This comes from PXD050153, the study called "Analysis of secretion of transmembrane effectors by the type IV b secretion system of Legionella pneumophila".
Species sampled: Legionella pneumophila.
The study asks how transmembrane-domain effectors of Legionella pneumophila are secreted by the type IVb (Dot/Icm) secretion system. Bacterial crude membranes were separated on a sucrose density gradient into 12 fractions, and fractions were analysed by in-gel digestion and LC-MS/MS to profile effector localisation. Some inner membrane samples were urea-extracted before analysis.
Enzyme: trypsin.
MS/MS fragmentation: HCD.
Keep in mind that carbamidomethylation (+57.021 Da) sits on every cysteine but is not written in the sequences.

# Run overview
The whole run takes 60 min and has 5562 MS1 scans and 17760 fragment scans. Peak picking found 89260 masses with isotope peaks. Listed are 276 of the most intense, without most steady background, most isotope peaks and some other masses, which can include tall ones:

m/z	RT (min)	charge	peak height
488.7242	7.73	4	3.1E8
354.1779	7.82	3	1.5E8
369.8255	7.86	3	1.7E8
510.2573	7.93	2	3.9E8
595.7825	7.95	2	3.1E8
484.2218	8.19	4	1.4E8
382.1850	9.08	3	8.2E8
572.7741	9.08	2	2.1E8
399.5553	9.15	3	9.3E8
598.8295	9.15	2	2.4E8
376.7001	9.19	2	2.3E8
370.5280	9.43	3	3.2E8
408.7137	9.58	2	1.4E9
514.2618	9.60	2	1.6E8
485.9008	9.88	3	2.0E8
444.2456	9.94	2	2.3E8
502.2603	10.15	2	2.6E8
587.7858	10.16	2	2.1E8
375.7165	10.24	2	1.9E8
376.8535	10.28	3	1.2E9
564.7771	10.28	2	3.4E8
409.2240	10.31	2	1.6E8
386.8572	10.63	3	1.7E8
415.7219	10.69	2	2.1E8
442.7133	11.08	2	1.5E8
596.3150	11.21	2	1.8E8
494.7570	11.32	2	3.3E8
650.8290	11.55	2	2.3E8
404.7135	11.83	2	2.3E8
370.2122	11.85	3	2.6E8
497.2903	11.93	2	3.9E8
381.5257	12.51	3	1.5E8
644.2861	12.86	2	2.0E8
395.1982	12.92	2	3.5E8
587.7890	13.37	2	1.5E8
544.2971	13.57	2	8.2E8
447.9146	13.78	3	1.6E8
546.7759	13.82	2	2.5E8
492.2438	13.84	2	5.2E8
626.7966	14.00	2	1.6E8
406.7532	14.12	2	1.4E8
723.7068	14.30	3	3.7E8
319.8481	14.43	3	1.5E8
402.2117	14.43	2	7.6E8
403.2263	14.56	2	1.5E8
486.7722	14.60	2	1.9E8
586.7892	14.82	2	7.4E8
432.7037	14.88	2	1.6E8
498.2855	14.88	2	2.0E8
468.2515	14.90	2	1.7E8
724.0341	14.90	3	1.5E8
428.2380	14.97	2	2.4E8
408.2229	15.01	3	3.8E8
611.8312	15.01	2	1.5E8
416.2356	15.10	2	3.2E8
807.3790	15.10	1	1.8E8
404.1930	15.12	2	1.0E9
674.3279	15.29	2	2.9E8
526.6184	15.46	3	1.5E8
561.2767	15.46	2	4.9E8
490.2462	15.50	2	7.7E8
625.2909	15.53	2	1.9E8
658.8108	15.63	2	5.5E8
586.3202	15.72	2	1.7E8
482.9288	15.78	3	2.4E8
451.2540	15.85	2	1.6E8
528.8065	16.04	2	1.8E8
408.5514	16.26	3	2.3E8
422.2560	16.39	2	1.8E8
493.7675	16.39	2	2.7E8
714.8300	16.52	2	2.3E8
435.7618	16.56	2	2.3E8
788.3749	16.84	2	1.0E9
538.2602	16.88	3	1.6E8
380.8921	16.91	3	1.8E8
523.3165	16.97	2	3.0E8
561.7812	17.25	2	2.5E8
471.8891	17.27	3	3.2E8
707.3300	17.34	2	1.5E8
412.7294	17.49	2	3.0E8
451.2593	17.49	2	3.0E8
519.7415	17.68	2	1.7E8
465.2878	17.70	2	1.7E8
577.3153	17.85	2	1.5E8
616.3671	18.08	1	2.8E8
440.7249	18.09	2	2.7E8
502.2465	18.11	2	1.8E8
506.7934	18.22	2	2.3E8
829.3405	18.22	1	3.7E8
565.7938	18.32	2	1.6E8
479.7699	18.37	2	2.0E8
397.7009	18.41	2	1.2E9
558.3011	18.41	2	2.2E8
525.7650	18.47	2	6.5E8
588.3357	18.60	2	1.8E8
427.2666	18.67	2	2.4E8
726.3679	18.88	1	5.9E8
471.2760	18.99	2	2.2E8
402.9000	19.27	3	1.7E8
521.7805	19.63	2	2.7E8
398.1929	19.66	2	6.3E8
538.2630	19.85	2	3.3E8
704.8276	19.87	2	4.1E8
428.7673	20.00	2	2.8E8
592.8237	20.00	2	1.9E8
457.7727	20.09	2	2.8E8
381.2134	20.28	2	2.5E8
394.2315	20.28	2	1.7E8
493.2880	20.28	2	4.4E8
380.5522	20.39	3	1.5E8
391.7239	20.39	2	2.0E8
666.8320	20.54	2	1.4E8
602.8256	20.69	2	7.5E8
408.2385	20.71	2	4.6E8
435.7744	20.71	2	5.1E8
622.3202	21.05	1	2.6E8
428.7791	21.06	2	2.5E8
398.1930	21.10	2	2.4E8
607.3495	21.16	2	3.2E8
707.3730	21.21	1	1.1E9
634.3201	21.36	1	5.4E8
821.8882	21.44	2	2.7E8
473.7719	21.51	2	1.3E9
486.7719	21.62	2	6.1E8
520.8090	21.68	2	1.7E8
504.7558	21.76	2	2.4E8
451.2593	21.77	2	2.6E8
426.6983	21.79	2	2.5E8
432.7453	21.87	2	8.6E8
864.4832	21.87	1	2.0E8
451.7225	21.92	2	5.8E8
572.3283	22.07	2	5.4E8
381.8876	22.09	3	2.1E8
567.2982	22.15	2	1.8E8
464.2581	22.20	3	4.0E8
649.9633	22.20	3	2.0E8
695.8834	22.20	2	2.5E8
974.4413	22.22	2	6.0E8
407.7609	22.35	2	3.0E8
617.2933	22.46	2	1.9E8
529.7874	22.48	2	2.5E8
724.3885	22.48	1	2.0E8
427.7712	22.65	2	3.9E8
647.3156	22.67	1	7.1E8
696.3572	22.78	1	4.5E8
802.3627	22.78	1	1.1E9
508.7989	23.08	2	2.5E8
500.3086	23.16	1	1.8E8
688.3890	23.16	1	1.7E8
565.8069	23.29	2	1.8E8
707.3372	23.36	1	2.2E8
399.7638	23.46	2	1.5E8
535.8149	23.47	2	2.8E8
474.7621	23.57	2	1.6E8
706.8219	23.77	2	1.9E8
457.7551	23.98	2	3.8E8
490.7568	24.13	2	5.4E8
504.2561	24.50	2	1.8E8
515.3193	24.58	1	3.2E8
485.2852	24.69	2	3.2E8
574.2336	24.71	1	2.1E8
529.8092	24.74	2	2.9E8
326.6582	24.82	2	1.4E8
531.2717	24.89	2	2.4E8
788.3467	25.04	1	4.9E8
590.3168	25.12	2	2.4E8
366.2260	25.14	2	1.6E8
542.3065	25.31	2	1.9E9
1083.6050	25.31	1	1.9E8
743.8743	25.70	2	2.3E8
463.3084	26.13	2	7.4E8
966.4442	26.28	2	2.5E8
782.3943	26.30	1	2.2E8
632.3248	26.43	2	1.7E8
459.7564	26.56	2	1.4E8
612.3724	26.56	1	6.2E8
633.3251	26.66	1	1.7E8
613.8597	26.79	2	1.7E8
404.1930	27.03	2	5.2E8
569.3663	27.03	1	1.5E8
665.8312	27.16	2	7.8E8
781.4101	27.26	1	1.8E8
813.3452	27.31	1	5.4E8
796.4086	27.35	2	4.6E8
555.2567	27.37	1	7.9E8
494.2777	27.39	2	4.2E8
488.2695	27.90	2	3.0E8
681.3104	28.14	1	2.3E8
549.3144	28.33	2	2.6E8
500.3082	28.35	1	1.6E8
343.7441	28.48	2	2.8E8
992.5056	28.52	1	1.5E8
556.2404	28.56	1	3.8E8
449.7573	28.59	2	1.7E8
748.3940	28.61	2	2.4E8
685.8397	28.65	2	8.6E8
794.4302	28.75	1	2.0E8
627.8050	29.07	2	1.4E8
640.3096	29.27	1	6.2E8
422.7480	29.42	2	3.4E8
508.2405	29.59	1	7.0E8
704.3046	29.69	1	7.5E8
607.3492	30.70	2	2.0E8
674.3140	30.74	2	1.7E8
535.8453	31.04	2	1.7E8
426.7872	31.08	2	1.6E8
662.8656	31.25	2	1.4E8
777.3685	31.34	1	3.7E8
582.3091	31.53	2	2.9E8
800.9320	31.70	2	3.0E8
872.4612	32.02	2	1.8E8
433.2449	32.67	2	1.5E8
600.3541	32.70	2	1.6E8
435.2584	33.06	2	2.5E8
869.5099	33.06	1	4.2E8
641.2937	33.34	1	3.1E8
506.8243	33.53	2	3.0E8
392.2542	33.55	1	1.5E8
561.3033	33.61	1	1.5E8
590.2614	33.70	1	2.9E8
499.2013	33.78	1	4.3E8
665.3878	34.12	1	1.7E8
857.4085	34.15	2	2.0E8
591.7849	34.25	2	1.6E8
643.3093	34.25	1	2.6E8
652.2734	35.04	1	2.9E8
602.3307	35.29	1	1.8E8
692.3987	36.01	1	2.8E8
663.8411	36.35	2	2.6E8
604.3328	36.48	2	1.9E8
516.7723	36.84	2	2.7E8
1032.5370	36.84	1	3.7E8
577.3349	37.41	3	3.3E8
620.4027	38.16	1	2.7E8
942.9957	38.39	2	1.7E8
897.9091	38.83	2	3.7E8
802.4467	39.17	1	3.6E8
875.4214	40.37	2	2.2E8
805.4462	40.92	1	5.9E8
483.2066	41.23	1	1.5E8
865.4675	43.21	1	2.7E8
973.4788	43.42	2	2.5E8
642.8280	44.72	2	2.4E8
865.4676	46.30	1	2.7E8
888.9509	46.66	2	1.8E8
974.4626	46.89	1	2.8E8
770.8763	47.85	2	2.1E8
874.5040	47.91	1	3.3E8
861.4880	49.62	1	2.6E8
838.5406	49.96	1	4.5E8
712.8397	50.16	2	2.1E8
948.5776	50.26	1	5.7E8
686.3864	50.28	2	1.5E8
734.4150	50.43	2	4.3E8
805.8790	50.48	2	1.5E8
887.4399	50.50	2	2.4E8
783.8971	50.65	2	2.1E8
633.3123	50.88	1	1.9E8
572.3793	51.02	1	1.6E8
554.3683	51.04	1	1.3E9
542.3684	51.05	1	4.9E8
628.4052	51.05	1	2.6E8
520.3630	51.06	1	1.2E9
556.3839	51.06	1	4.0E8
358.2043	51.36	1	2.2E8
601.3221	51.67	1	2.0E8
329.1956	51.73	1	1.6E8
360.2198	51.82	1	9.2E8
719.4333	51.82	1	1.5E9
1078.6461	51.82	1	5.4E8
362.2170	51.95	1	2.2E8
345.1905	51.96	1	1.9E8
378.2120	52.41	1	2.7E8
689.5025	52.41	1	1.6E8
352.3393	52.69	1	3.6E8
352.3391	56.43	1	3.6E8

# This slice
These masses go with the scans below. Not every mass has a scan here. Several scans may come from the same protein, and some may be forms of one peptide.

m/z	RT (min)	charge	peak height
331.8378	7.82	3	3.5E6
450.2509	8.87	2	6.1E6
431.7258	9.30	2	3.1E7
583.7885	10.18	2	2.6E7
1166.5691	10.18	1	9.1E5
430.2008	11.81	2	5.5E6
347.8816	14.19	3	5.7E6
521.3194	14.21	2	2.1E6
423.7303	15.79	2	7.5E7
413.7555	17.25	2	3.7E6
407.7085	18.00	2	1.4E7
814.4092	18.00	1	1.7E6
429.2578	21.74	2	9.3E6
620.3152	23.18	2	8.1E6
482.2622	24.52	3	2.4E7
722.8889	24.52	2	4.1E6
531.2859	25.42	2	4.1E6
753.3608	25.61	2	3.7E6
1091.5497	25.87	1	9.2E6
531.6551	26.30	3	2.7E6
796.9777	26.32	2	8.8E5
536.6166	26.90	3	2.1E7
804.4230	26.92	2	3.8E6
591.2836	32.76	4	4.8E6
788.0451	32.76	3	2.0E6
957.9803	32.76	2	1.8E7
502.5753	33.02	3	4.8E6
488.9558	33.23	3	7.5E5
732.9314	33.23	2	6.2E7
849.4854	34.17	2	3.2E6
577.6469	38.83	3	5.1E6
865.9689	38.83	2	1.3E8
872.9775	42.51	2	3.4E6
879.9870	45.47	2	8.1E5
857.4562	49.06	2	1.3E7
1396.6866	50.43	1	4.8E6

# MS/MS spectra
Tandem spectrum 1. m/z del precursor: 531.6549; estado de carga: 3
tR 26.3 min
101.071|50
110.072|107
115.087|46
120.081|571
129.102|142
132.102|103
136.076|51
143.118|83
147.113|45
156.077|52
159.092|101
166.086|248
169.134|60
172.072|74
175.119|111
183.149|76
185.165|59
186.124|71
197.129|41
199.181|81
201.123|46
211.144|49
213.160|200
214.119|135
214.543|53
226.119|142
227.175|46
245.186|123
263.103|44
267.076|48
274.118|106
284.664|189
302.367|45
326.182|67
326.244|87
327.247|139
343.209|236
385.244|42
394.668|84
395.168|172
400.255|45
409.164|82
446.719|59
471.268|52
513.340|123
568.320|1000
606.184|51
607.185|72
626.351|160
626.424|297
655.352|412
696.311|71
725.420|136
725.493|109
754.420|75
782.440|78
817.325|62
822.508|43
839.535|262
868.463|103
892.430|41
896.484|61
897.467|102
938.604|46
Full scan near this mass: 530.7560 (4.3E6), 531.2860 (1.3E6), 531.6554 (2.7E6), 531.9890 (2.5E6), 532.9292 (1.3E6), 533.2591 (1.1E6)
Identified fragments:
175.12,y1 +R
343.21,y3 +PA
471.27,y4 +Q
568.32,y5 +P
284.66,y5++
655.35,y6 +S
754.42,y7 +V
868.46,y8 +N
400.26,b4
513.34,b5 +L
626.42,b6 +I
725.49,b7 +V
839.54,b8 +N
938.60,b9 +V
326.18,y3-NH3
822.51,b8-NH3
185.17,int IV-CO
186.12,int VN-CO
199.18,int IL-CO
213.16,int IV
214.12,int VN
226.12,int PQ
227.18,int IL
326.24,int LIV
385.24,int TGIL
101.07,immonium Q
Peptide: KTGILIVNVSPQPAR
Chance of being right: 99%
Alternatives: nothing close
Source protein: Protein HflK (hflK, Q5ZY88)

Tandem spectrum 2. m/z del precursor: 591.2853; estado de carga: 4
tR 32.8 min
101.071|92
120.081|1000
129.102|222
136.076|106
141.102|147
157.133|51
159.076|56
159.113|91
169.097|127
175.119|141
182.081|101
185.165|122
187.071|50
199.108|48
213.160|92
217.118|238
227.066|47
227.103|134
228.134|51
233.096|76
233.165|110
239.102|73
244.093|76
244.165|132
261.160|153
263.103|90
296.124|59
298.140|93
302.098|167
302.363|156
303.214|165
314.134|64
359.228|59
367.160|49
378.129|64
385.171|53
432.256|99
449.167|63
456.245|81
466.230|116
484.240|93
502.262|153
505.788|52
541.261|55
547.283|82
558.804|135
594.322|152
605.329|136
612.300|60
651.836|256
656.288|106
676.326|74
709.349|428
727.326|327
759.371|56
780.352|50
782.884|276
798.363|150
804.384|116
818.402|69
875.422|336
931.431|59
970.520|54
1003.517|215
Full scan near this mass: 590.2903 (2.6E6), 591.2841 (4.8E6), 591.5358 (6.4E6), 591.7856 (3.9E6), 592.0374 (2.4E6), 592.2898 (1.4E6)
Identified fragments:
175.12,y1 +R
303.21,y2 +K
432.26,y3 +E
547.28,y4 +D
676.33,y5 +E
804.38,y6 +Q
875.42,y7 +A
1003.52,y8 +K
502.26,y8++
558.80,y9++ +I
594.32,y10++ +A
651.84,y11++ +D
709.35,y12++ +D
782.88,y13++ +F
818.40,y14++ +A
169.10,b2 +AP
298.14,b3 +E
385.17,b4 +S
484.24,b5 +V
612.30,b6 +Q
727.33,b7 +D
798.36,b8 +A
931.43,y16-NH3++
367.16,b4-H2O
466.23,b5-H2O
780.35,b8-H2O
141.10,a2
456.25,a5
159.08,int DA-CO
187.07,int DA
199.11,int PE-CO
227.10,int PE
228.13,int VQ
244.09,int QD
263.10,int FD
296.12,int PES-H2O
302.10,int DDA
314.13,int PES
378.13,int FDD
449.17,int DAFD
541.26,int PESVQ
656.29,int PESVQD
101.07,immonium Q
120.08,immonium F
Peptide: APESVQDAFDDAIKAQEDEKR
Chance of being right: 98%
Alternatives: nothing close
Source protein: Protein HflK (hflK, Q5ZY88)

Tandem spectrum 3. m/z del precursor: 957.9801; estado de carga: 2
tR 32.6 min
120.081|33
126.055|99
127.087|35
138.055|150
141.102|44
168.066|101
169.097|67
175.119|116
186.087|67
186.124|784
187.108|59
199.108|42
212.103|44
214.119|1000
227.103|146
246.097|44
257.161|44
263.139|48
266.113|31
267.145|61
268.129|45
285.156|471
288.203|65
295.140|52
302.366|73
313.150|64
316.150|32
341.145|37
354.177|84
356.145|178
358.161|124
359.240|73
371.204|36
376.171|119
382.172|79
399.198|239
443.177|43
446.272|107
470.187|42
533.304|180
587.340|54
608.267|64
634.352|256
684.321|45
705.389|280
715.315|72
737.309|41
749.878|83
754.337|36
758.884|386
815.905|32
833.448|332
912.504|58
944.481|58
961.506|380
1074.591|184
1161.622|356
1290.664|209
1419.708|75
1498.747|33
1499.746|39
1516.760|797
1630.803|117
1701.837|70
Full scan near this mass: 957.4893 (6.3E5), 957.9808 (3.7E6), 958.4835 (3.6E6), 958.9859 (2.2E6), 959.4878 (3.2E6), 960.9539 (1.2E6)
Identified fragments:
175.12,y1 +R
288.20,y2 +L
359.24,y3 +A
446.27,y4 +S
533.30,y5 +S
634.35,y6 +T
705.39,y7 +A
833.45,y8 +Q
961.51,y9 +Q
1074.59,y10 +L
1161.62,y11 +S
1290.66,y12 +E
1419.71,y13 +E
1516.76,y14 +P
758.88,y14++
1630.80,y15 +N
815.91,y15++
1701.84,y16 +A
214.12,b2 +NV
285.16,b3 +A
399.20,b4 +N
754.34,b7 +PEE
944.48,y9-NH3
1498.75,y14-H2O
1499.75,y14-NH3
749.88,y14-H2O++
267.15,b3-H2O
268.13,b3-NH3
382.17,b4-NH3
608.27,b6-NH3
737.31,b7-NH3
186.12,a2
257.16,a3
371.20,a4
186.09,int AN
199.11,int PE-CO
212.10,int NP
227.10,int PE
341.15,int NPE
356.15,int PEE
443.18,int PEES
470.19,int NPEE
684.32,int PEESLQ
Peptide: NVANPEESLQQATSSALR
Chance of being right: 99%
Alternatives: nothing close
Source protein: Protein HflK (hflK, Q5ZY88)

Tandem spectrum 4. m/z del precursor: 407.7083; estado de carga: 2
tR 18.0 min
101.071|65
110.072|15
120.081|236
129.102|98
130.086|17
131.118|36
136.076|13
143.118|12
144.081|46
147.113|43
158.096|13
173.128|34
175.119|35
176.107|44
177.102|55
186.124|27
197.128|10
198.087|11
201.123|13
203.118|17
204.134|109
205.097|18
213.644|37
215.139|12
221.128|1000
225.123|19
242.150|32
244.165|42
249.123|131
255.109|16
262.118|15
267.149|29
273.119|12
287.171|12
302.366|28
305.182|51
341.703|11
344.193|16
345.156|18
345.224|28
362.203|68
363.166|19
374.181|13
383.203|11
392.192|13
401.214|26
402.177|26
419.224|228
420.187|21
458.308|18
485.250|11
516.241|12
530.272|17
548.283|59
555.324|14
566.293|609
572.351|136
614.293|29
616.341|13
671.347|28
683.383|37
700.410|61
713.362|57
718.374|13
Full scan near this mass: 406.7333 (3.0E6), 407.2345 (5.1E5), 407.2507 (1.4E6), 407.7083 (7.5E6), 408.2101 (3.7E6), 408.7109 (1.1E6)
Identified fragments:
147.11,y1 +K
204.13,y2 +G
305.18,y3 +T
362.20,y4 +G
419.22,y5 +G
566.29,y6 +F
713.36,y7 +F
249.12,b2 +TF
129.10,y1-H2O
130.09,y1-NH3
186.12,y2-H2O
287.17,y3-H2O
344.19,y4-H2O
401.21,y5-H2O
548.28,y6-H2O
221.13,a2
177.10,int FG-CO
205.10,int FG
262.12,int FGG
273.12,int GGTG
363.17,int FGGT
120.08,immonium F
Peptide: TFFGGTGK
Chance of being right: 99%
Alternatives: nothing close
Source protein: Protein HflK (hflK, Q5ZY88)

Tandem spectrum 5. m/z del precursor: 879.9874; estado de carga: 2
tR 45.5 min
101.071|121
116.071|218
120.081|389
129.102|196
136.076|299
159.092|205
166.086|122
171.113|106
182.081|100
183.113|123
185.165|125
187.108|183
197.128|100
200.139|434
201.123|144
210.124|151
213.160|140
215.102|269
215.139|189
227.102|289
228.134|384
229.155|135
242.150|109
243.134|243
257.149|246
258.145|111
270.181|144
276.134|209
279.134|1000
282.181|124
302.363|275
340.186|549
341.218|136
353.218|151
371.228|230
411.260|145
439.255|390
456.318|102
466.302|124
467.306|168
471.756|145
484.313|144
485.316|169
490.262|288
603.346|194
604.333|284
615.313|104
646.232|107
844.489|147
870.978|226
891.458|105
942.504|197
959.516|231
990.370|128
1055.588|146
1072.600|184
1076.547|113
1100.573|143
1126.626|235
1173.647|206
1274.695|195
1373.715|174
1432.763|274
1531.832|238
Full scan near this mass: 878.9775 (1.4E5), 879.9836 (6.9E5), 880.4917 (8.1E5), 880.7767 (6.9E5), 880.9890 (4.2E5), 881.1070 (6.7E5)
Identified fragments:
490.26,y4
603.35,y5 +I
844.49,y7 +QI
959.52,y8 +D
1072.60,y9 +L
1173.65,y10 +T
1274.70,y11 +T
1432.76,y13 +GT
1531.83,y14 +V
228.13,b2 +QV
210.12,b2-H2O
101.07,a1
200.14,a2
870.98,precursor-H2O++
258.15,int VGT
Peptide: QVVGTTTLDQIITE(me)GR(me)
Chance of being right: 85%
Alternatives: nothing close
Source protein: Protein HflK (hflK, Q5ZY88)

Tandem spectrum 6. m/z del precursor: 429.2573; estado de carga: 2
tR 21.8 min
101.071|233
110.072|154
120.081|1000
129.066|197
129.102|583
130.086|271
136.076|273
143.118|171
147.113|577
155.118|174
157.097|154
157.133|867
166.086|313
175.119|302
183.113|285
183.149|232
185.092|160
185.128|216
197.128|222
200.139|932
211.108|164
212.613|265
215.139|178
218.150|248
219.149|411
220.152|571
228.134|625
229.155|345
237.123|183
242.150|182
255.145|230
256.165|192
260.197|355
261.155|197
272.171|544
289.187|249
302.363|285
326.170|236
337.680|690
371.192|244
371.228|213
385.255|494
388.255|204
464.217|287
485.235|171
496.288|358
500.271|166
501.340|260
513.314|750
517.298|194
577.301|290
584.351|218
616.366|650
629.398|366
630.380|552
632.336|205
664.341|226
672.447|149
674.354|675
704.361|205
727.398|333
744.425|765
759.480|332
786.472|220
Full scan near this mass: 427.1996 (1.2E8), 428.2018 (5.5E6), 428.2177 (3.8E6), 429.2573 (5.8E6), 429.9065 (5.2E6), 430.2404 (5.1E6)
Identified fragments:
147.11,y1 +K
218.15,y2 +A
289.19,y3 +A
388.26,y4 +V
501.34,y5 +I
616.37,y6 +D
786.47,y8 +GL
129.07,b2 +AG
242.15,b3 +L
129.10,y1-H2O
130.09,y1-NH3
200.14,y2-H2O
371.23,y4-NH3
101.07,a2
Peptide: AGLDIVAAK
Chance of being right: 99%
Alternatives: nothing close
Source protein: Nucleoside diphosphate kinase (ndk, Q5ZV92)
Further peaks fit a co-eluting peptide: FKEIDAAQLPR (3+), giving y1 175.12, y2 272.17, y3 385.26, y4 513.31, y5 584.35, b6 704.36

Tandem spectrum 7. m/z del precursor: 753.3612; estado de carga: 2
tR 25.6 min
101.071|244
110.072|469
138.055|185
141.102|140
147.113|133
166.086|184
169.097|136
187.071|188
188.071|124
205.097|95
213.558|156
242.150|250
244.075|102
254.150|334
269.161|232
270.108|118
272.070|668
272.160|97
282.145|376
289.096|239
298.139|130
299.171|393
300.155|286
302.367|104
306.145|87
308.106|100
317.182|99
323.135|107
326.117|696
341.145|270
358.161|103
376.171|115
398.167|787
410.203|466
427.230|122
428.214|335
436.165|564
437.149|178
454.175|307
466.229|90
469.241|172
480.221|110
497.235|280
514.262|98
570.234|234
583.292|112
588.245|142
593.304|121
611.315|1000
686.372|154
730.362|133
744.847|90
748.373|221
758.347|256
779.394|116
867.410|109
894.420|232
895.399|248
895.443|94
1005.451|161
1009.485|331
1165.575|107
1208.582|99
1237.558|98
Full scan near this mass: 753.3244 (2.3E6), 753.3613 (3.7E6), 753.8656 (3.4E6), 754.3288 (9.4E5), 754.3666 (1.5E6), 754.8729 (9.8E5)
Against scan 2, this peptide measures about 856.40 Da lighter. Shared peaks include scan 2's b2 and b3. Moved by the same mass: scan 2's y8 to 147.11 (y1 here).
Identified fragments:
147.11,y1 +K
779.39,y7
894.42,y8 +D
1208.58,y11 +SVQ
169.10,b2 +AP
298.14,b3 +E
1005.45,y9-NH3
466.23,b5-H2O
141.10,a2
744.85,precursor-NH3++
101.07,immonium Q
Peptide: APESVQDAFDDAIK
Chance of being right: 90%
Alternatives: nothing close
Source protein: Protein HflK (hflK, Q5ZY88)

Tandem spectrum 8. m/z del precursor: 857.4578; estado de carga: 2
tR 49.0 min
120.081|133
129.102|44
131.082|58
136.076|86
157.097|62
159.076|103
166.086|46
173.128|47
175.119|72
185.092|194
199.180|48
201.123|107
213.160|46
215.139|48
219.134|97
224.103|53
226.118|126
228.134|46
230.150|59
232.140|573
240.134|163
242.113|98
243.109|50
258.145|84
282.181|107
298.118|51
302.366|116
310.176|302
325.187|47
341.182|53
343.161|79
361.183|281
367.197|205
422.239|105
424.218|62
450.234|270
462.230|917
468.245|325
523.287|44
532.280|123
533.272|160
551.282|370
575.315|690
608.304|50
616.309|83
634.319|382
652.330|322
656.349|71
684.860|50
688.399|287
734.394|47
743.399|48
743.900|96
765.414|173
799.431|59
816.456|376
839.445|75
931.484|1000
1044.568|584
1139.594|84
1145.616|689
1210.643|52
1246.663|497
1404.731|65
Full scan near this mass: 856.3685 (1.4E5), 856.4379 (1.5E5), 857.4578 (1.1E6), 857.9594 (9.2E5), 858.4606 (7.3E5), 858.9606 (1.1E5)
Identified fragments:
175.12,y1 +R
232.14,y2 +G
361.18,y3 +E
462.23,y4 +T
575.32,y5 +I
688.40,y6 +I
816.46,y7 +Q
931.48,y8 +D
1044.57,y9 +L
1145.62,y10 +T
1246.66,y11 +T
1404.73,y13 +GT
310.18,b3 +(pyro)-QVV
367.20,b4 +G
468.25,b5 +T
1139.59,b11
799.43,y7-NH3
743.40,y14-H2O++
450.23,b5-H2O
551.28,b6-H2O
652.33,b7-H2O
765.41,b8-H2O
282.18,a3
129.10,int VG-CO
131.08,int GT-CO
157.10,int VG
159.08,int GT
215.14,int TL
240.13,int VGT-H2O
258.15,int VGT
Peptide: (pyro)-QVVGTTTLDQIITEGR
Chance of being right: 99%
Alternatives: nothing close
Source protein: Protein HflK (hflK, Q5ZY88)

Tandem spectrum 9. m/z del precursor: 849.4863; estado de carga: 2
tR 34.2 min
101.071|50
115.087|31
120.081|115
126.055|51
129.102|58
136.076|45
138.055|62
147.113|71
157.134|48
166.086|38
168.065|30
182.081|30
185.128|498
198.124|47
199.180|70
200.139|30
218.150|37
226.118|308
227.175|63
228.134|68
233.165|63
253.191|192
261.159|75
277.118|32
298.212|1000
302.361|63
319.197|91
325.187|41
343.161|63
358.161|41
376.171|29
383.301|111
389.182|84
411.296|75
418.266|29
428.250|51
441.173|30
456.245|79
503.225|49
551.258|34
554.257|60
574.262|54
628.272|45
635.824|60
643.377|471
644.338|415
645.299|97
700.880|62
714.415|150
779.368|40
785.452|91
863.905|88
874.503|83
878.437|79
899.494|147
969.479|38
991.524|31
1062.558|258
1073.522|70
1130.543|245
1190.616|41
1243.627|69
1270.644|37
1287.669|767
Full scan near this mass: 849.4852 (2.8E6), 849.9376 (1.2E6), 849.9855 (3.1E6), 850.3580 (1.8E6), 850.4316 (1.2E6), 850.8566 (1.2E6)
Identified fragments:
147.11,y1 +K
218.15,y2 +A
319.20,y3 +T
418.27,y4 +V
643.38,y6 +PQ
714.42,y7 +A
785.45,y8 +A
899.49,y9 +N
1062.56,y10 +Y
1190.62,y11 +Q
1287.67,y12 +P
644.34,y12++
700.88,y13++ +L
185.13,b2 +LA
298.21,b3 +L
411.30,b4 +L
129.10,y1-H2O
200.14,y2-H2O
1270.64,y12-NH3
635.82,y12-NH3++
157.13,a2
383.30,a4
198.12,int PQ-CO
199.18,int LL-CO
226.12,int PQ
227.18,int LL
228.13,int QV
325.19,int PQV
389.18,int PQY
503.23,int PQYN
574.26,int PQYNA
645.30,int PQYNAA
101.07,immonium Q
136.08,immonium Y
Peptide: LALLPQYNAAPQVTAK
Chance of being right: 99%
Alternatives: nothing close
Source protein: Protein HflK (hflK, Q5ZY88)

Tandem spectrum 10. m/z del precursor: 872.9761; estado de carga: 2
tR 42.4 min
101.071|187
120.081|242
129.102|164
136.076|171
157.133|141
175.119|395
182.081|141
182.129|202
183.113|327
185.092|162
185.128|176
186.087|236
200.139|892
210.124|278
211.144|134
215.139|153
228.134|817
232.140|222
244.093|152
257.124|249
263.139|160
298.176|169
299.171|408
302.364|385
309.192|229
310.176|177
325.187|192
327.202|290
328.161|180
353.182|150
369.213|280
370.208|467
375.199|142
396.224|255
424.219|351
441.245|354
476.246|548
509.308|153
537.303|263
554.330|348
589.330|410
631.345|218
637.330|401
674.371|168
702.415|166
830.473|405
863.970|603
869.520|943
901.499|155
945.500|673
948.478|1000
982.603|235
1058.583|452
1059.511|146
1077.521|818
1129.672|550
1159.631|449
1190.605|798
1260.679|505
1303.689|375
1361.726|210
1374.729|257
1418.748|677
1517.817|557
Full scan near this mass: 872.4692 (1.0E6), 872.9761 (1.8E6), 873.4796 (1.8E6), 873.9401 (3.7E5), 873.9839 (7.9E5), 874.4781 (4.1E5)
Relative to scan 5, the neutral mass is about 14.02 Da lighter. The peaks in common include that scan's b2. Moved by the same mass: that scan's y4 to 476.25, y5 to 589.33, y7 to 830.47, y8 to 945.50, y9 to 1058.58.
Identified fragments:
175.12,y1 +R
232.14,y2 +G
375.20,y3 +E(me)
476.25,y4 +T
589.33,y5 +I
702.42,y6 +I
830.47,y7 +Q
945.50,y8 +D
1058.58,y9 +L
1159.63,y10 +T
1260.68,y11 +T
1361.73,y12 +T
1418.75,y13 +G
1517.82,y14 +V
228.13,b2 +QV
327.20,b3 +V
210.12,b2-H2O
309.19,b3-H2O
310.18,b3-NH3
101.07,a1
200.14,a2
863.97,precursor-H2O++
215.14,int TL
244.09,int DQ
Peptide: QVVGTTTLDQIITE(me)GR
Chance of being right: 90%
Alternatives: nothing close
Source protein: Protein HflK (hflK, Q5ZY88)

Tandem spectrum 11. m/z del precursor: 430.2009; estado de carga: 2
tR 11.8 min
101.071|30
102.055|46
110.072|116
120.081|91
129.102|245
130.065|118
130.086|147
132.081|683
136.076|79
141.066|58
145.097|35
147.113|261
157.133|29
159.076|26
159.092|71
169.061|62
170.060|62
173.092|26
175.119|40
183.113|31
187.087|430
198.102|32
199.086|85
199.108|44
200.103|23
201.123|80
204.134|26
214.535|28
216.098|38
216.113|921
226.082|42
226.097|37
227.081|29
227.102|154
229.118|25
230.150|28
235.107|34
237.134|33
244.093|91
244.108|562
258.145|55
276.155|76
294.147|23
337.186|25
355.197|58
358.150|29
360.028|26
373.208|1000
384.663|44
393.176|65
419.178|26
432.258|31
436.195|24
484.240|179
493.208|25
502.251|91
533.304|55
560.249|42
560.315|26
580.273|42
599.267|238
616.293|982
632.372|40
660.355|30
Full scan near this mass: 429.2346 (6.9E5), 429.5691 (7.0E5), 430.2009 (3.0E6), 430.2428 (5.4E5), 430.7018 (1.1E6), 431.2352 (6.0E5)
Identified fragments:
147.11,y1 +K
276.16,y2 +E
373.21,y3 +P
502.25,y4 +E
616.29,y5 +N
244.11,b2 +GW
358.15,b3 +N
129.10,y1-H2O
130.09,y1-NH3
258.15,y2-H2O
355.20,y3-H2O
484.24,y4-H2O
599.27,y5-NH3
393.18,y6-NH3++
226.10,b2-H2O
216.11,a2
199.11,int EP-CO
216.10,int NE-CO
226.08,int NE-H2O
227.10,int EP
244.09,int NE
102.06,immonium E
159.09,immonium W
Peptide: GWNEPEK
Chance of being right: 99%
Alternatives: nothing close
Source protein: Protein HflK (hflK, Q5ZY88)

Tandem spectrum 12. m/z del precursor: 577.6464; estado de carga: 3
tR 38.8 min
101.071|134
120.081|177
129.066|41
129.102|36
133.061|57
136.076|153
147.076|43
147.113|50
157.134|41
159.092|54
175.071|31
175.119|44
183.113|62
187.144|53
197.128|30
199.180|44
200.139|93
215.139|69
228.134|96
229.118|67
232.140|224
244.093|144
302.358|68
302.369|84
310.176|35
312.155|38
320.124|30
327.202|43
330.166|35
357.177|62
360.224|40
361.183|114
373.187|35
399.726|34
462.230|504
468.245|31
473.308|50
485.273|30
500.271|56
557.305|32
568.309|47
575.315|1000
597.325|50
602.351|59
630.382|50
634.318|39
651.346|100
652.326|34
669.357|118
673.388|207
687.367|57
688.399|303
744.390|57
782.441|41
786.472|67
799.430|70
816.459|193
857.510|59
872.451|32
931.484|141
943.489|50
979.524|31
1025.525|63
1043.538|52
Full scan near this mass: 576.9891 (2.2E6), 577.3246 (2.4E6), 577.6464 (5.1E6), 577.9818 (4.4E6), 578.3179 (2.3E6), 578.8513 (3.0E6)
Against scan 10, this peptide measures about 14.02 Da lighter. The peaks in common include scan 10's b2, b3, y1 and y2. Moved by the same mass: scan 10's y3 to 361.18, y4 to 462.23, y5 to 575.32, y6 to 688.40, y7 to 816.46.
Identified fragments:
175.12,y1 +R
232.14,y2 +G
361.18,y3 +E
462.23,y4 +T
575.32,y5 +I
688.40,y6 +I
816.46,y7 +Q
931.48,y8 +D
228.13,b2 +QV
327.20,b3 +V
485.27,b5 +GT
687.37,b7 +TT
1043.54,b10 +LDQ
557.31,y5-H2O
799.43,y7-NH3
399.73,y7-H2O++
310.18,b3-NH3
468.25,b5-NH3
568.31,b6-H2O
669.36,b7-H2O
782.44,b8-H2O
1025.53,b10-H2O
101.07,a1
200.14,a2
187.14,int TL-CO
197.13,int TL-H2O
215.14,int TL
229.12,int LD
244.09,int DQ
312.16,int TLD-H2O
330.17,int TLD
357.18,int LDQ
Peptide: QVVGTTTLDQIITEGR
Chance of being right: 99%
Alternatives: nothing close
Source protein: Protein HflK (hflK, Q5ZY88)

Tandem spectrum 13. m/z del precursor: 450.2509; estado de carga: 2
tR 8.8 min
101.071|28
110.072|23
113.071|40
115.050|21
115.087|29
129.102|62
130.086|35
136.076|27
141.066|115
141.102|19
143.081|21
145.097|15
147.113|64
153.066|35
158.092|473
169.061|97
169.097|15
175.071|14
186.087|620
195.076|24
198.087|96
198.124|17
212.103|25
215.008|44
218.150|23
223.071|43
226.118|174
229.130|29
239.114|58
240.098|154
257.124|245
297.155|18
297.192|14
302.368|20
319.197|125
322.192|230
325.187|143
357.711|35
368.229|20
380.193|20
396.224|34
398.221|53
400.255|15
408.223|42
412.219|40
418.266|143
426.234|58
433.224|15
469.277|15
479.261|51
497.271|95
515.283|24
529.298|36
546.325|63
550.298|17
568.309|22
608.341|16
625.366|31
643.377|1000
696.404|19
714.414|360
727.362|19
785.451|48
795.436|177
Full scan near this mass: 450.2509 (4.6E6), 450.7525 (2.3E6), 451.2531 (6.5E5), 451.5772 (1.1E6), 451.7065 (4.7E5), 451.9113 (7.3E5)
Relative to scan 9, this peptide measures about 798.47 Da lighter. The peaks in common include that scan's y1, y2, y3, y4, y6, y7 and y8.
Identified fragments:
147.11,y1 +K
218.15,y2 +A
319.20,y3 +T
418.27,y4 +V
546.33,y5 +Q
643.38,y6 +P
322.19,y6++
714.41,y7 +A
357.71,y7++
785.45,y8 +A
186.09,b2 +NA
257.12,b3 +A
129.10,y1-H2O
130.09,y1-NH3
400.26,y4-H2O
529.30,y5-NH3
625.37,y6-H2O
696.40,y7-H2O
169.06,b2-NH3
239.11,b3-H2O
240.10,b3-NH3
158.09,a2
229.13,a3
115.09,int AA-CO
141.10,int AP-CO
143.08,int AA
169.10,int AP
198.12,int PQ-CO
226.12,int PQ
297.16,int APQ
325.19,int PQV
396.22,int APQV
426.23,int PQVT
497.27,int PQVTA
101.07,immonium Q
Peptide: NAAPQVTAK
Chance of being right: 99%
Alternatives: nothing close
Source protein: Protein HflK (hflK, Q5ZY88)

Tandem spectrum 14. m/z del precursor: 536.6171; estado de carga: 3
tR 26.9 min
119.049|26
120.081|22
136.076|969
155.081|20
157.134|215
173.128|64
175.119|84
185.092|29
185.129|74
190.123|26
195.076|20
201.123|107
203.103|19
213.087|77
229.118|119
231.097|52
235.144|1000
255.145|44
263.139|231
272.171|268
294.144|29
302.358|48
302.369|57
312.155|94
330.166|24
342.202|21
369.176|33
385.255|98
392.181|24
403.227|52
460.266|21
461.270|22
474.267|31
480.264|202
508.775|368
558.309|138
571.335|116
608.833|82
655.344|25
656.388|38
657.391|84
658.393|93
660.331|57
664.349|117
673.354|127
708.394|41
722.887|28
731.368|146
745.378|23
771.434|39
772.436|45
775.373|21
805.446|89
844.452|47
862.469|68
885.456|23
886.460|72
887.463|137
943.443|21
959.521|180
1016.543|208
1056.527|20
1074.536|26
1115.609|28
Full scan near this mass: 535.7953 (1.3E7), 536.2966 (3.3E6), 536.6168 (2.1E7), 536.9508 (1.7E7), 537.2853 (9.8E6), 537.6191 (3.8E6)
Identified fragments:
175.12,y1 +R
272.17,y2 +P
385.26,y3 +I
571.34,y4 +W
708.39,y5 +H
805.45,y6 +P
403.23,y6++
862.47,y7 +G
959.52,y8 +P
480.26,y8++
1016.54,y9 +G
508.78,y9++
1115.61,y10 +V
558.31,y10++
608.83,y11++ +T
673.35,y12++ +E
722.89,y13++ +V
263.14,b2 +YV
392.18,b3 +E
255.15,y2-NH3
664.35,y12-H2O++
235.14,a2
155.08,int GP
173.13,int TV-CO
201.12,int TV
203.10,int ET-CO
213.09,int ET-H2O
229.12,int VE
231.10,int ET
312.16,int VET-H2O
330.17,int VET
136.08,immonium Y
Peptide: YVETVGPGPHWIPR
Chance of being right: 99%
Alternatives: nothing close
Source protein: Protein HflK (hflK, Q5ZY88)

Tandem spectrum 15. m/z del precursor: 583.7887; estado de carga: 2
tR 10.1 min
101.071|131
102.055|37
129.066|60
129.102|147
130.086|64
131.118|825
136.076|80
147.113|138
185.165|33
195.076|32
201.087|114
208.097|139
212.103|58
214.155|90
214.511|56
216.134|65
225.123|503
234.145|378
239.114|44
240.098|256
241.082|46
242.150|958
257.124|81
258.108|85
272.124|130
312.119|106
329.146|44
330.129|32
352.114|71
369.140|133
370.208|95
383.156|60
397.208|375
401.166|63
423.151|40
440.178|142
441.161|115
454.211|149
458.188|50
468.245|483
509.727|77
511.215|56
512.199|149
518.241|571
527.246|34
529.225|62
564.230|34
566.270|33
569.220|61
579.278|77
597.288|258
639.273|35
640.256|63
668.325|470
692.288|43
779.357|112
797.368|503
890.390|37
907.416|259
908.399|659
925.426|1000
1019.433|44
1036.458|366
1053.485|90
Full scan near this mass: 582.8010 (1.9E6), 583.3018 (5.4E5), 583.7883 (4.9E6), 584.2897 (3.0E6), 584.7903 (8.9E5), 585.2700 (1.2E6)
Identified fragments:
147.11,y1 +K
234.15,y2 +S
397.21,y3 +Y
468.25,y4 +A
597.29,y5 +E
668.33,y6 +A
797.37,y7 +E
925.43,y8 +Q
1053.49,y9 +Q
527.25,y9++
242.15,b2 +IQ
370.21,b3 +Q
129.10,y1-H2O
130.09,y1-NH3
216.13,y2-H2O
579.28,y5-H2O
779.36,y7-H2O
907.42,y8-H2O
908.40,y8-NH3
454.21,y8-H2O++
1036.46,y9-NH3
518.24,y9-H2O++
225.12,b2-NH3
214.16,a2
201.09,int EA
240.10,int QE-H2O
257.12,int QQ
258.11,int QE
272.12,int AEA
312.12,int EAE-H2O
329.15,int QEA
330.13,int EAE
401.17,int EAEA
458.19,int QEAE
101.07,immonium Q
102.06,immonium E
136.08,immonium Y
Peptide: IQQEAEAYSK
Chance of being right: 99%
Alternatives: nothing close
Source protein: Protein HflK (hflK, Q5ZY88)

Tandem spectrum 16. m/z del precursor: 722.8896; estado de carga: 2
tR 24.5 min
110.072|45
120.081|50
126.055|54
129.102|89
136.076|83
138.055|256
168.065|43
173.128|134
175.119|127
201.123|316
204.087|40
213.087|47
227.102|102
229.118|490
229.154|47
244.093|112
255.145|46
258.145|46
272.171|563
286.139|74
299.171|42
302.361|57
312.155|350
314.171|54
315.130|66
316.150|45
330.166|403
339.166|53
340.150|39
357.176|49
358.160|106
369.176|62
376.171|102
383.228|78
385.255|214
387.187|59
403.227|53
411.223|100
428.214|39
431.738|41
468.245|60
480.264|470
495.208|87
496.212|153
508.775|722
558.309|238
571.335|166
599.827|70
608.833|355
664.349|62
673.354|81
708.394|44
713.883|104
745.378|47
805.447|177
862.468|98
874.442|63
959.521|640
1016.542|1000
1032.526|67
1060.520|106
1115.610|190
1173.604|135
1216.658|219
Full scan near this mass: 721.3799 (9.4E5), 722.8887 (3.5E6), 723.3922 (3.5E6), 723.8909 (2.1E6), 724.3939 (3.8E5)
Relative to scan 14, this peptide measures about 163.06 Da lighter. Recurring here: scan 14's y8, y8++, y9, y9++, y10, y10++, y11++ and y12++. Shifted by that mass: scan 14's b3 to 229.12 (b2 here).
Identified fragments:
175.12,y1 +R
272.17,y2 +P
385.26,y3 +I
571.34,y4 +W
708.39,y5 +H
805.45,y6 +P
403.23,y6++
862.47,y7 +G
431.74,y7++
959.52,y8 +P
480.26,y8++
1016.54,y9 +G
508.78,y9++
1115.61,y10 +V
558.31,y10++
1216.66,y11 +T
608.83,y11++
673.35,y12++ +E
229.12,b2 +VE
330.17,b3 +T
874.44,b9
1060.52,b10 +W
1173.60,b11 +I
255.15,y2-NH3
599.83,y11-H2O++
664.35,y12-H2O++
312.16,b3-H2O
411.22,b4-H2O
468.25,b5-H2O
201.12,a2
1032.53,a10
713.88,precursor-H2O++
258.15,int TVG
387.19,int ETVG
110.07,immonium H
Peptide: VETVGPGPHWIPR
Chance of being right: 99%
Alternatives: nothing close
Source protein: Protein HflK (hflK, Q5ZY88)

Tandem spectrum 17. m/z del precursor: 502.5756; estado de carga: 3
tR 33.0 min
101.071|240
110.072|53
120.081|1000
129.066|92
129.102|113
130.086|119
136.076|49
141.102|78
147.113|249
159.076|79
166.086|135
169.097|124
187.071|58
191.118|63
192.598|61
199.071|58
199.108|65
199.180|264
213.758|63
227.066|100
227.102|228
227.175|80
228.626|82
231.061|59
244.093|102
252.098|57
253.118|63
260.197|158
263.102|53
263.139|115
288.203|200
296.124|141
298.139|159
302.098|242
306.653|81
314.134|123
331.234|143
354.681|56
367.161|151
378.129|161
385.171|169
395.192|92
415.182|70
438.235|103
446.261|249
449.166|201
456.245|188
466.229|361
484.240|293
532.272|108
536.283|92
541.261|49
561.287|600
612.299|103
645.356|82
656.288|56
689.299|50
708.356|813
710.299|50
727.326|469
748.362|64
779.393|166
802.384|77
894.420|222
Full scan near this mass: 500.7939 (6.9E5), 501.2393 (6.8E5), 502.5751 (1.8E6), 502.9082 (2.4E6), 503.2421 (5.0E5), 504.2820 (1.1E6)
Same neutral mass as scan 7, in a different charge state, but 7 min later. Shared peaks include that scan's b2, b3, y1, y7 and y8.
Identified fragments:
147.11,y1 +K
260.20,y2 +I
331.23,y3 +A
446.26,y4 +D
561.29,y5 +D
708.36,y6 +F
354.68,y6++
779.39,y7 +A
894.42,y8 +D
169.10,b2 +AP
298.14,b3 +E
385.17,b4 +S
484.24,b5 +V
612.30,b6 +Q
727.33,b7 +D
129.10,y1-H2O
130.09,y1-NH3
367.16,b4-H2O
466.23,b5-H2O
710.30,b7-NH3
141.10,a2
456.25,a5
159.08,int DA-CO
187.07,int DA
199.11,int PE-CO
227.10,int PE
231.06,int DD
244.09,int QD
263.10,int FD
296.12,int PES-H2O
302.10,int DDA
314.13,int PES
378.13,int FDD
415.18,int DDAI
449.17,int DAFD
541.26,int PESVQ
656.29,int PESVQD
101.07,immonium Q
120.08,immonium F
Peptide: APESVQDAFDDAIK
Chance of being right: 98%
Alternatives: nothing close
Source protein: Protein HflK (hflK, Q5ZY88)

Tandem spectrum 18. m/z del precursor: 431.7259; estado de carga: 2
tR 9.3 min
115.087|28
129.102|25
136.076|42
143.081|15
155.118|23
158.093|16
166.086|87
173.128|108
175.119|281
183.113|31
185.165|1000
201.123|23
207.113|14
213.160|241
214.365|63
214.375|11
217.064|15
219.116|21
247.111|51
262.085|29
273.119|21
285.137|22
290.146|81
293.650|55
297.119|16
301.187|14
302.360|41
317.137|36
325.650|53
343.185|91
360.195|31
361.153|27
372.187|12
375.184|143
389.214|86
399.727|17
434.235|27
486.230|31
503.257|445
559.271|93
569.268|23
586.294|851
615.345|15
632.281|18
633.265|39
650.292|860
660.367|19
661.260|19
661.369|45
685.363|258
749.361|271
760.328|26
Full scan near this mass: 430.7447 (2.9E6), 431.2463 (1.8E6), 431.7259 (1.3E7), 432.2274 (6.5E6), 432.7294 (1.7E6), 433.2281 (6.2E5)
Identified fragments:
175.12,y1 +R
290.15,y2 +D
389.21,y3 +V
503.26,y4 +N
650.29,y5 +M(ox)
325.65,y5++
749.36,y6 +V
375.18,y6++
213.16,b2 +IV
360.20,b3 +M(ox)
158.09,y1-NH3
273.12,y2-NH3
372.19,y3-NH3
486.23,y4-NH3
586.29,y5-CH4SO
632.28,y5-H2O
633.27,y5-NH3
293.65,y5-CH4SO++
317.14,y5-NH3++
685.36,y6-CH4SO
343.19,y6-CH4SO++
185.17,a2
399.73,precursor-CH4SO++
219.12,int VM(ox)-CO
247.11,int VM(ox)
262.09,int M(ox)N
361.15,int VM(ox)N
Peptide: IVM(ox)NVDR
Chance of being right: 99%
Alternatives: nothing close
Source protein: Protein HflK (hflK, Q5ZY88)

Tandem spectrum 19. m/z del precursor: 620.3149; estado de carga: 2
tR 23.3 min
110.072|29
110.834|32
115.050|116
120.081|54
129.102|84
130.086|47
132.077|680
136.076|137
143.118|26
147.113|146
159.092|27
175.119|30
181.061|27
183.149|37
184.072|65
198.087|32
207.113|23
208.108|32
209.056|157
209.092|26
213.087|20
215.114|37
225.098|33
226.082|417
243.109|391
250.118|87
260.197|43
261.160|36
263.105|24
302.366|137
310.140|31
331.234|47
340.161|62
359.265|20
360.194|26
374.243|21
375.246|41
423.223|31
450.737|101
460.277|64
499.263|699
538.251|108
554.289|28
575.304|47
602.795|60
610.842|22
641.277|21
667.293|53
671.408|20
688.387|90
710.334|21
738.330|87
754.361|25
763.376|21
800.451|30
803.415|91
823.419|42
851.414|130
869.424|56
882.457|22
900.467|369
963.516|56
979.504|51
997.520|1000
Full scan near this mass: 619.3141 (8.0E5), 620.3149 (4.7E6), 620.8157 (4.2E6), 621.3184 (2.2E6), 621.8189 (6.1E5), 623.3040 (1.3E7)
Identified fragments:
147.11,y1 +K
260.20,y2 +L
331.23,y3 +A
460.28,y4 +E
575.30,y5 +D
688.39,y6 +L
803.42,y7 +D
900.47,y8 +P
450.74,y8++
997.52,y9 +P
499.26,y9++
243.11,b2 +NQ
340.16,b3 +P
129.10,y1-H2O
130.09,y1-NH3
882.46,y8-H2O
979.50,y9-H2O
554.29,y10-H2O++
225.10,b2-H2O
226.08,b2-NH3
215.11,a2
213.09,int PD
310.14,int PPD
423.22,int PPDL
538.25,int PPDLD
641.28,int PDLDEA
667.29,int PPDLDE
Peptide: NQPPDLDEALK
Chance of being right: 99%
Alternatives: nothing close
Source protein: Protein HflK (hflK, Q5ZY88)

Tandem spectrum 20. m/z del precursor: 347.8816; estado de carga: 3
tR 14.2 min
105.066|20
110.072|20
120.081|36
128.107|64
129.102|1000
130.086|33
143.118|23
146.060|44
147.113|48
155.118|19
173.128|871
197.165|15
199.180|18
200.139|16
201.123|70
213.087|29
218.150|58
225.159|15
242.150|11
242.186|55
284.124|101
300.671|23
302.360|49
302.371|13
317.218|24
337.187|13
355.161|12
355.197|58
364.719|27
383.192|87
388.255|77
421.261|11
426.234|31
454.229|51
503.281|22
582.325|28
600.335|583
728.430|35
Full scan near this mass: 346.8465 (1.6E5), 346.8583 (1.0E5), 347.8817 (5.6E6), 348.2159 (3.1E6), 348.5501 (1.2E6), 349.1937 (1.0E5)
Identified fragments:
147.11,y1 +K
218.15,y2 +A
317.22,y3 +V
388.26,y4 +A
503.28,y5 +D
600.34,y6 +P
300.67,y6++
728.43,y7 +K
364.72,y7++
421.26,y8++ +I
201.12,b2 +SI
129.10,y1-H2O
130.09,y1-NH3
200.14,y2-H2O
582.33,y6-H2O
173.13,a2
213.09,int PD
242.15,int AVA
242.19,int IK
284.12,int PDA
383.19,int PDAV
454.23,int PDAVA
Peptide: SIIKPDAVAK
Chance of being right: 99%
Alternatives: nothing close
Source protein: Nucleoside diphosphate kinase (ndk, Q5ZV92)

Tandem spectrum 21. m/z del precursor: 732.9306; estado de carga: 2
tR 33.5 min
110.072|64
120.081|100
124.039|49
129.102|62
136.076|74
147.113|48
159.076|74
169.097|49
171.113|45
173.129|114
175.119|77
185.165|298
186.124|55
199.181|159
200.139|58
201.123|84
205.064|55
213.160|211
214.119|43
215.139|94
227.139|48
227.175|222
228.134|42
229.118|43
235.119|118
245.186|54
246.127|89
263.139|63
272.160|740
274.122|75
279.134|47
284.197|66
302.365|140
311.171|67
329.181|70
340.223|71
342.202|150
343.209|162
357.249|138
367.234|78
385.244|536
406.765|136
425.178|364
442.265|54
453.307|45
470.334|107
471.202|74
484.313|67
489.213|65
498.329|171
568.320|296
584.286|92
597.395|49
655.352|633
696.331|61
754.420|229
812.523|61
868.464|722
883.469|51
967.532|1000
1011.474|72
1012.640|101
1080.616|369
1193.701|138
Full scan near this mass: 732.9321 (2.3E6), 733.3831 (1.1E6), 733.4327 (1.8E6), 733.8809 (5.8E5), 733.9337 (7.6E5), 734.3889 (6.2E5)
Against scan 1, this peptide measures about 128.10 Da lighter. The peaks in common include scan 1's y1, y3, y5, y6, y7 and y8. Shifted by that mass: scan 1's b4 to 272.16 (b3 here), b5 to 385.24 (b4 here), b6 to 498.33 (b5 here), b7 to 597.40 (b6 here).
Identified fragments:
175.12,y1 +R
343.21,y3 +PA
568.32,y5 +PQ
655.35,y6 +S
754.42,y7 +V
868.46,y8 +N
967.53,y9 +V
1080.62,y10 +I
1193.70,y11 +L
159.08,b2 +TG
272.16,b3 +I
385.24,b4 +L
498.33,b5 +I
597.40,b6 +V
367.23,b4-H2O
357.25,a4
470.33,a5
169.10,int PA
171.11,int GI
185.17,int IV-CO
186.12,int VN-CO
199.18,int IL-CO
213.16,int IV
214.12,int VN
227.18,int IL
284.20,int GIL
Peptide: TGILIVNVSPQPAR
Chance of being right: 99%
Alternatives: nothing close
Source protein: Protein HflK (hflK, Q5ZY88)

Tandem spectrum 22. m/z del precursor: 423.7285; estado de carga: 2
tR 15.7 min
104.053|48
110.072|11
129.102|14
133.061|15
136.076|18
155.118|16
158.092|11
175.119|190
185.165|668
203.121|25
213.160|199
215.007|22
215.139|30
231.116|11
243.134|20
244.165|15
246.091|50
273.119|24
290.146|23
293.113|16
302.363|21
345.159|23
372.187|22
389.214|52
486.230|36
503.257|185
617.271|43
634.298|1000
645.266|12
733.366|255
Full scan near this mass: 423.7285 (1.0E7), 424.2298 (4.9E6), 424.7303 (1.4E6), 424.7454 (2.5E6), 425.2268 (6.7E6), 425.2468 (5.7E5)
Relative to scan 18, the neutral mass is about 15.99 Da lighter. Recurring here: that scan's b2, y1, y2, y3 and y4. Moved by the same mass: that scan's y5 to 634.30, y6 to 733.37.
Identified fragments:
175.12,y1 +R
290.15,y2 +D
389.21,y3 +V
503.26,y4 +N
634.30,y5 +M
733.37,y6 +V
213.16,b2 +IV
158.09,y1-NH3
273.12,y2-NH3
372.19,y3-NH3
486.23,y4-NH3
617.27,y5-NH3
185.17,a2
203.12,int VM-CO
231.12,int VM
246.09,int MN
345.16,int VMN
104.05,immonium M
Peptide: IVMNVDR
Chance of being right: 99%
Alternatives: nothing close
Source protein: Protein HflK (hflK, Q5ZY88)

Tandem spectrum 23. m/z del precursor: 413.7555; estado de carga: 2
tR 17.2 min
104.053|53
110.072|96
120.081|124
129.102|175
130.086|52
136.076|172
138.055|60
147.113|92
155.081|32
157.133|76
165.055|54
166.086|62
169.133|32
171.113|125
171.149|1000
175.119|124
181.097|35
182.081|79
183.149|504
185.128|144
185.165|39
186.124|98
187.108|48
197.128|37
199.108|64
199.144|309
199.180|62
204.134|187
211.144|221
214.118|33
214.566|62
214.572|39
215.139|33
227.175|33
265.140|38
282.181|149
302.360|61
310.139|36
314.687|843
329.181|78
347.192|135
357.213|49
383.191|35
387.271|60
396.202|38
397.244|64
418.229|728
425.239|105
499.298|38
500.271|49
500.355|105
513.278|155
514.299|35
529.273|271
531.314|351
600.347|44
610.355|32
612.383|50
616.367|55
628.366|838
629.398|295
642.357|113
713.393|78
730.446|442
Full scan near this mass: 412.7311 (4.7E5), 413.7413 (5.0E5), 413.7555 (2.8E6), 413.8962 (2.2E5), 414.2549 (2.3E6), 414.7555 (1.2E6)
Identified fragments:
147.11,y1 +K
204.13,y2 +G
347.19,y3 +E(me)
418.23,y4 +A
531.31,y5 +I
628.37,y6 +P
314.69,y6++
199.14,b2 +VV
129.10,y1-H2O
130.09,y1-NH3
186.12,y2-H2O
187.11,y2-NH3
329.18,y3-H2O
610.36,y6-H2O
171.15,a2
157.13,int IA-CO
169.13,int VP-CO
183.15,int PI-CO
185.13,int IA
197.13,int VP
211.14,int PI
282.18,int PIA
425.24,int PIAE(me)
Peptide: VVPIAE(me)GK
Chance of being right: 90%
Alternatives: nothing close
Source protein: Protein HflK (hflK, Q5ZY88)

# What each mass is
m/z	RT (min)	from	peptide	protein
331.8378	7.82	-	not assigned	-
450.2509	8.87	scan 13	NAAPQVTAK	hflK
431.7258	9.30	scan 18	IVM(ox)NVDR	hflK
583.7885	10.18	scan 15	IQQEAEAYSK	hflK
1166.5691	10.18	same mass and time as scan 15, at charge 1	IQQEAEAYSK	hflK
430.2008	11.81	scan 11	GWNEPEK	hflK
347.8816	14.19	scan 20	SIIKPDAVAK	ndk
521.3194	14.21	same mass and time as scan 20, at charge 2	SIIKPDAVAK	ndk
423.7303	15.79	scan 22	IVMNVDR	hflK
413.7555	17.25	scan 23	VVPIAE(me)GK	hflK
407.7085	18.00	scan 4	TFFGGTGK	hflK
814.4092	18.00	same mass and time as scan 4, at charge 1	TFFGGTGK	hflK
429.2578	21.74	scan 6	AGLDIVAAK	ndk
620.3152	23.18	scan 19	NQPPDLDEALK	hflK
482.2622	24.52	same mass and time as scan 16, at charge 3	VETVGPGPHWIPR	hflK
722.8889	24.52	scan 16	VETVGPGPHWIPR	hflK
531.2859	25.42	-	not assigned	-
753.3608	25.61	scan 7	APESVQDAFDDAIK	hflK
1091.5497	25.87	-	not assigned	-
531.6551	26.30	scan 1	KTGILIVNVSPQPAR	hflK
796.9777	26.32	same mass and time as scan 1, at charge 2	KTGILIVNVSPQPAR	hflK
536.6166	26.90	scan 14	YVETVGPGPHWIPR	hflK
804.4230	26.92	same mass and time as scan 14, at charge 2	YVETVGPGPHWIPR	hflK
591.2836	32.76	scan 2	APESVQDAFDDAIKAQEDEKR	hflK
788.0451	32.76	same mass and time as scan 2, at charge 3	APESVQDAFDDAIKAQEDEKR	hflK
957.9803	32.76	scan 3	NVANPEESLQQATSSALR	hflK
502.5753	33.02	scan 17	APESVQDAFDDAIK	hflK
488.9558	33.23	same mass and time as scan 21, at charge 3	TGILIVNVSPQPAR	hflK
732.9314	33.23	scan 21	TGILIVNVSPQPAR	hflK
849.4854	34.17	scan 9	LALLPQYNAAPQVTAK	hflK
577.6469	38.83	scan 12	QVVGTTTLDQIITEGR	hflK
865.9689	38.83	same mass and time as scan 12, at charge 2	QVVGTTTLDQIITEGR	hflK
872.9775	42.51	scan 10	QVVGTTTLDQIITE(me)GR	hflK
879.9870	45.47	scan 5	QVVGTTTLDQIITE(me)GR(me)	hflK
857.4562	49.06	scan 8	(pyro)-QVVGTTTLDQIITEGR	hflK
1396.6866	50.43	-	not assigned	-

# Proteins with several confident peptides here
- Scans 1, 2, 3, 4, 5, 7, 8, 9, 10, 11, 12, 13, 14, 15, 16, 17, 18, 19, 21, 22 and 23: 16 peptides of Protein HflK (hflK, Q5ZY88). These scans cover residues 2-8, 17-27, 36-43, 91-104, 110-116, 153-186, 205-240, 252-259, 263-272 and 286-301 of its 380 residues.
- Scans 6 and 20: 2 peptides of Nucleoside diphosphate kinase (ndk, Q5ZV92). These scans cover residues 8-17 and 30-38 of its 141 residues.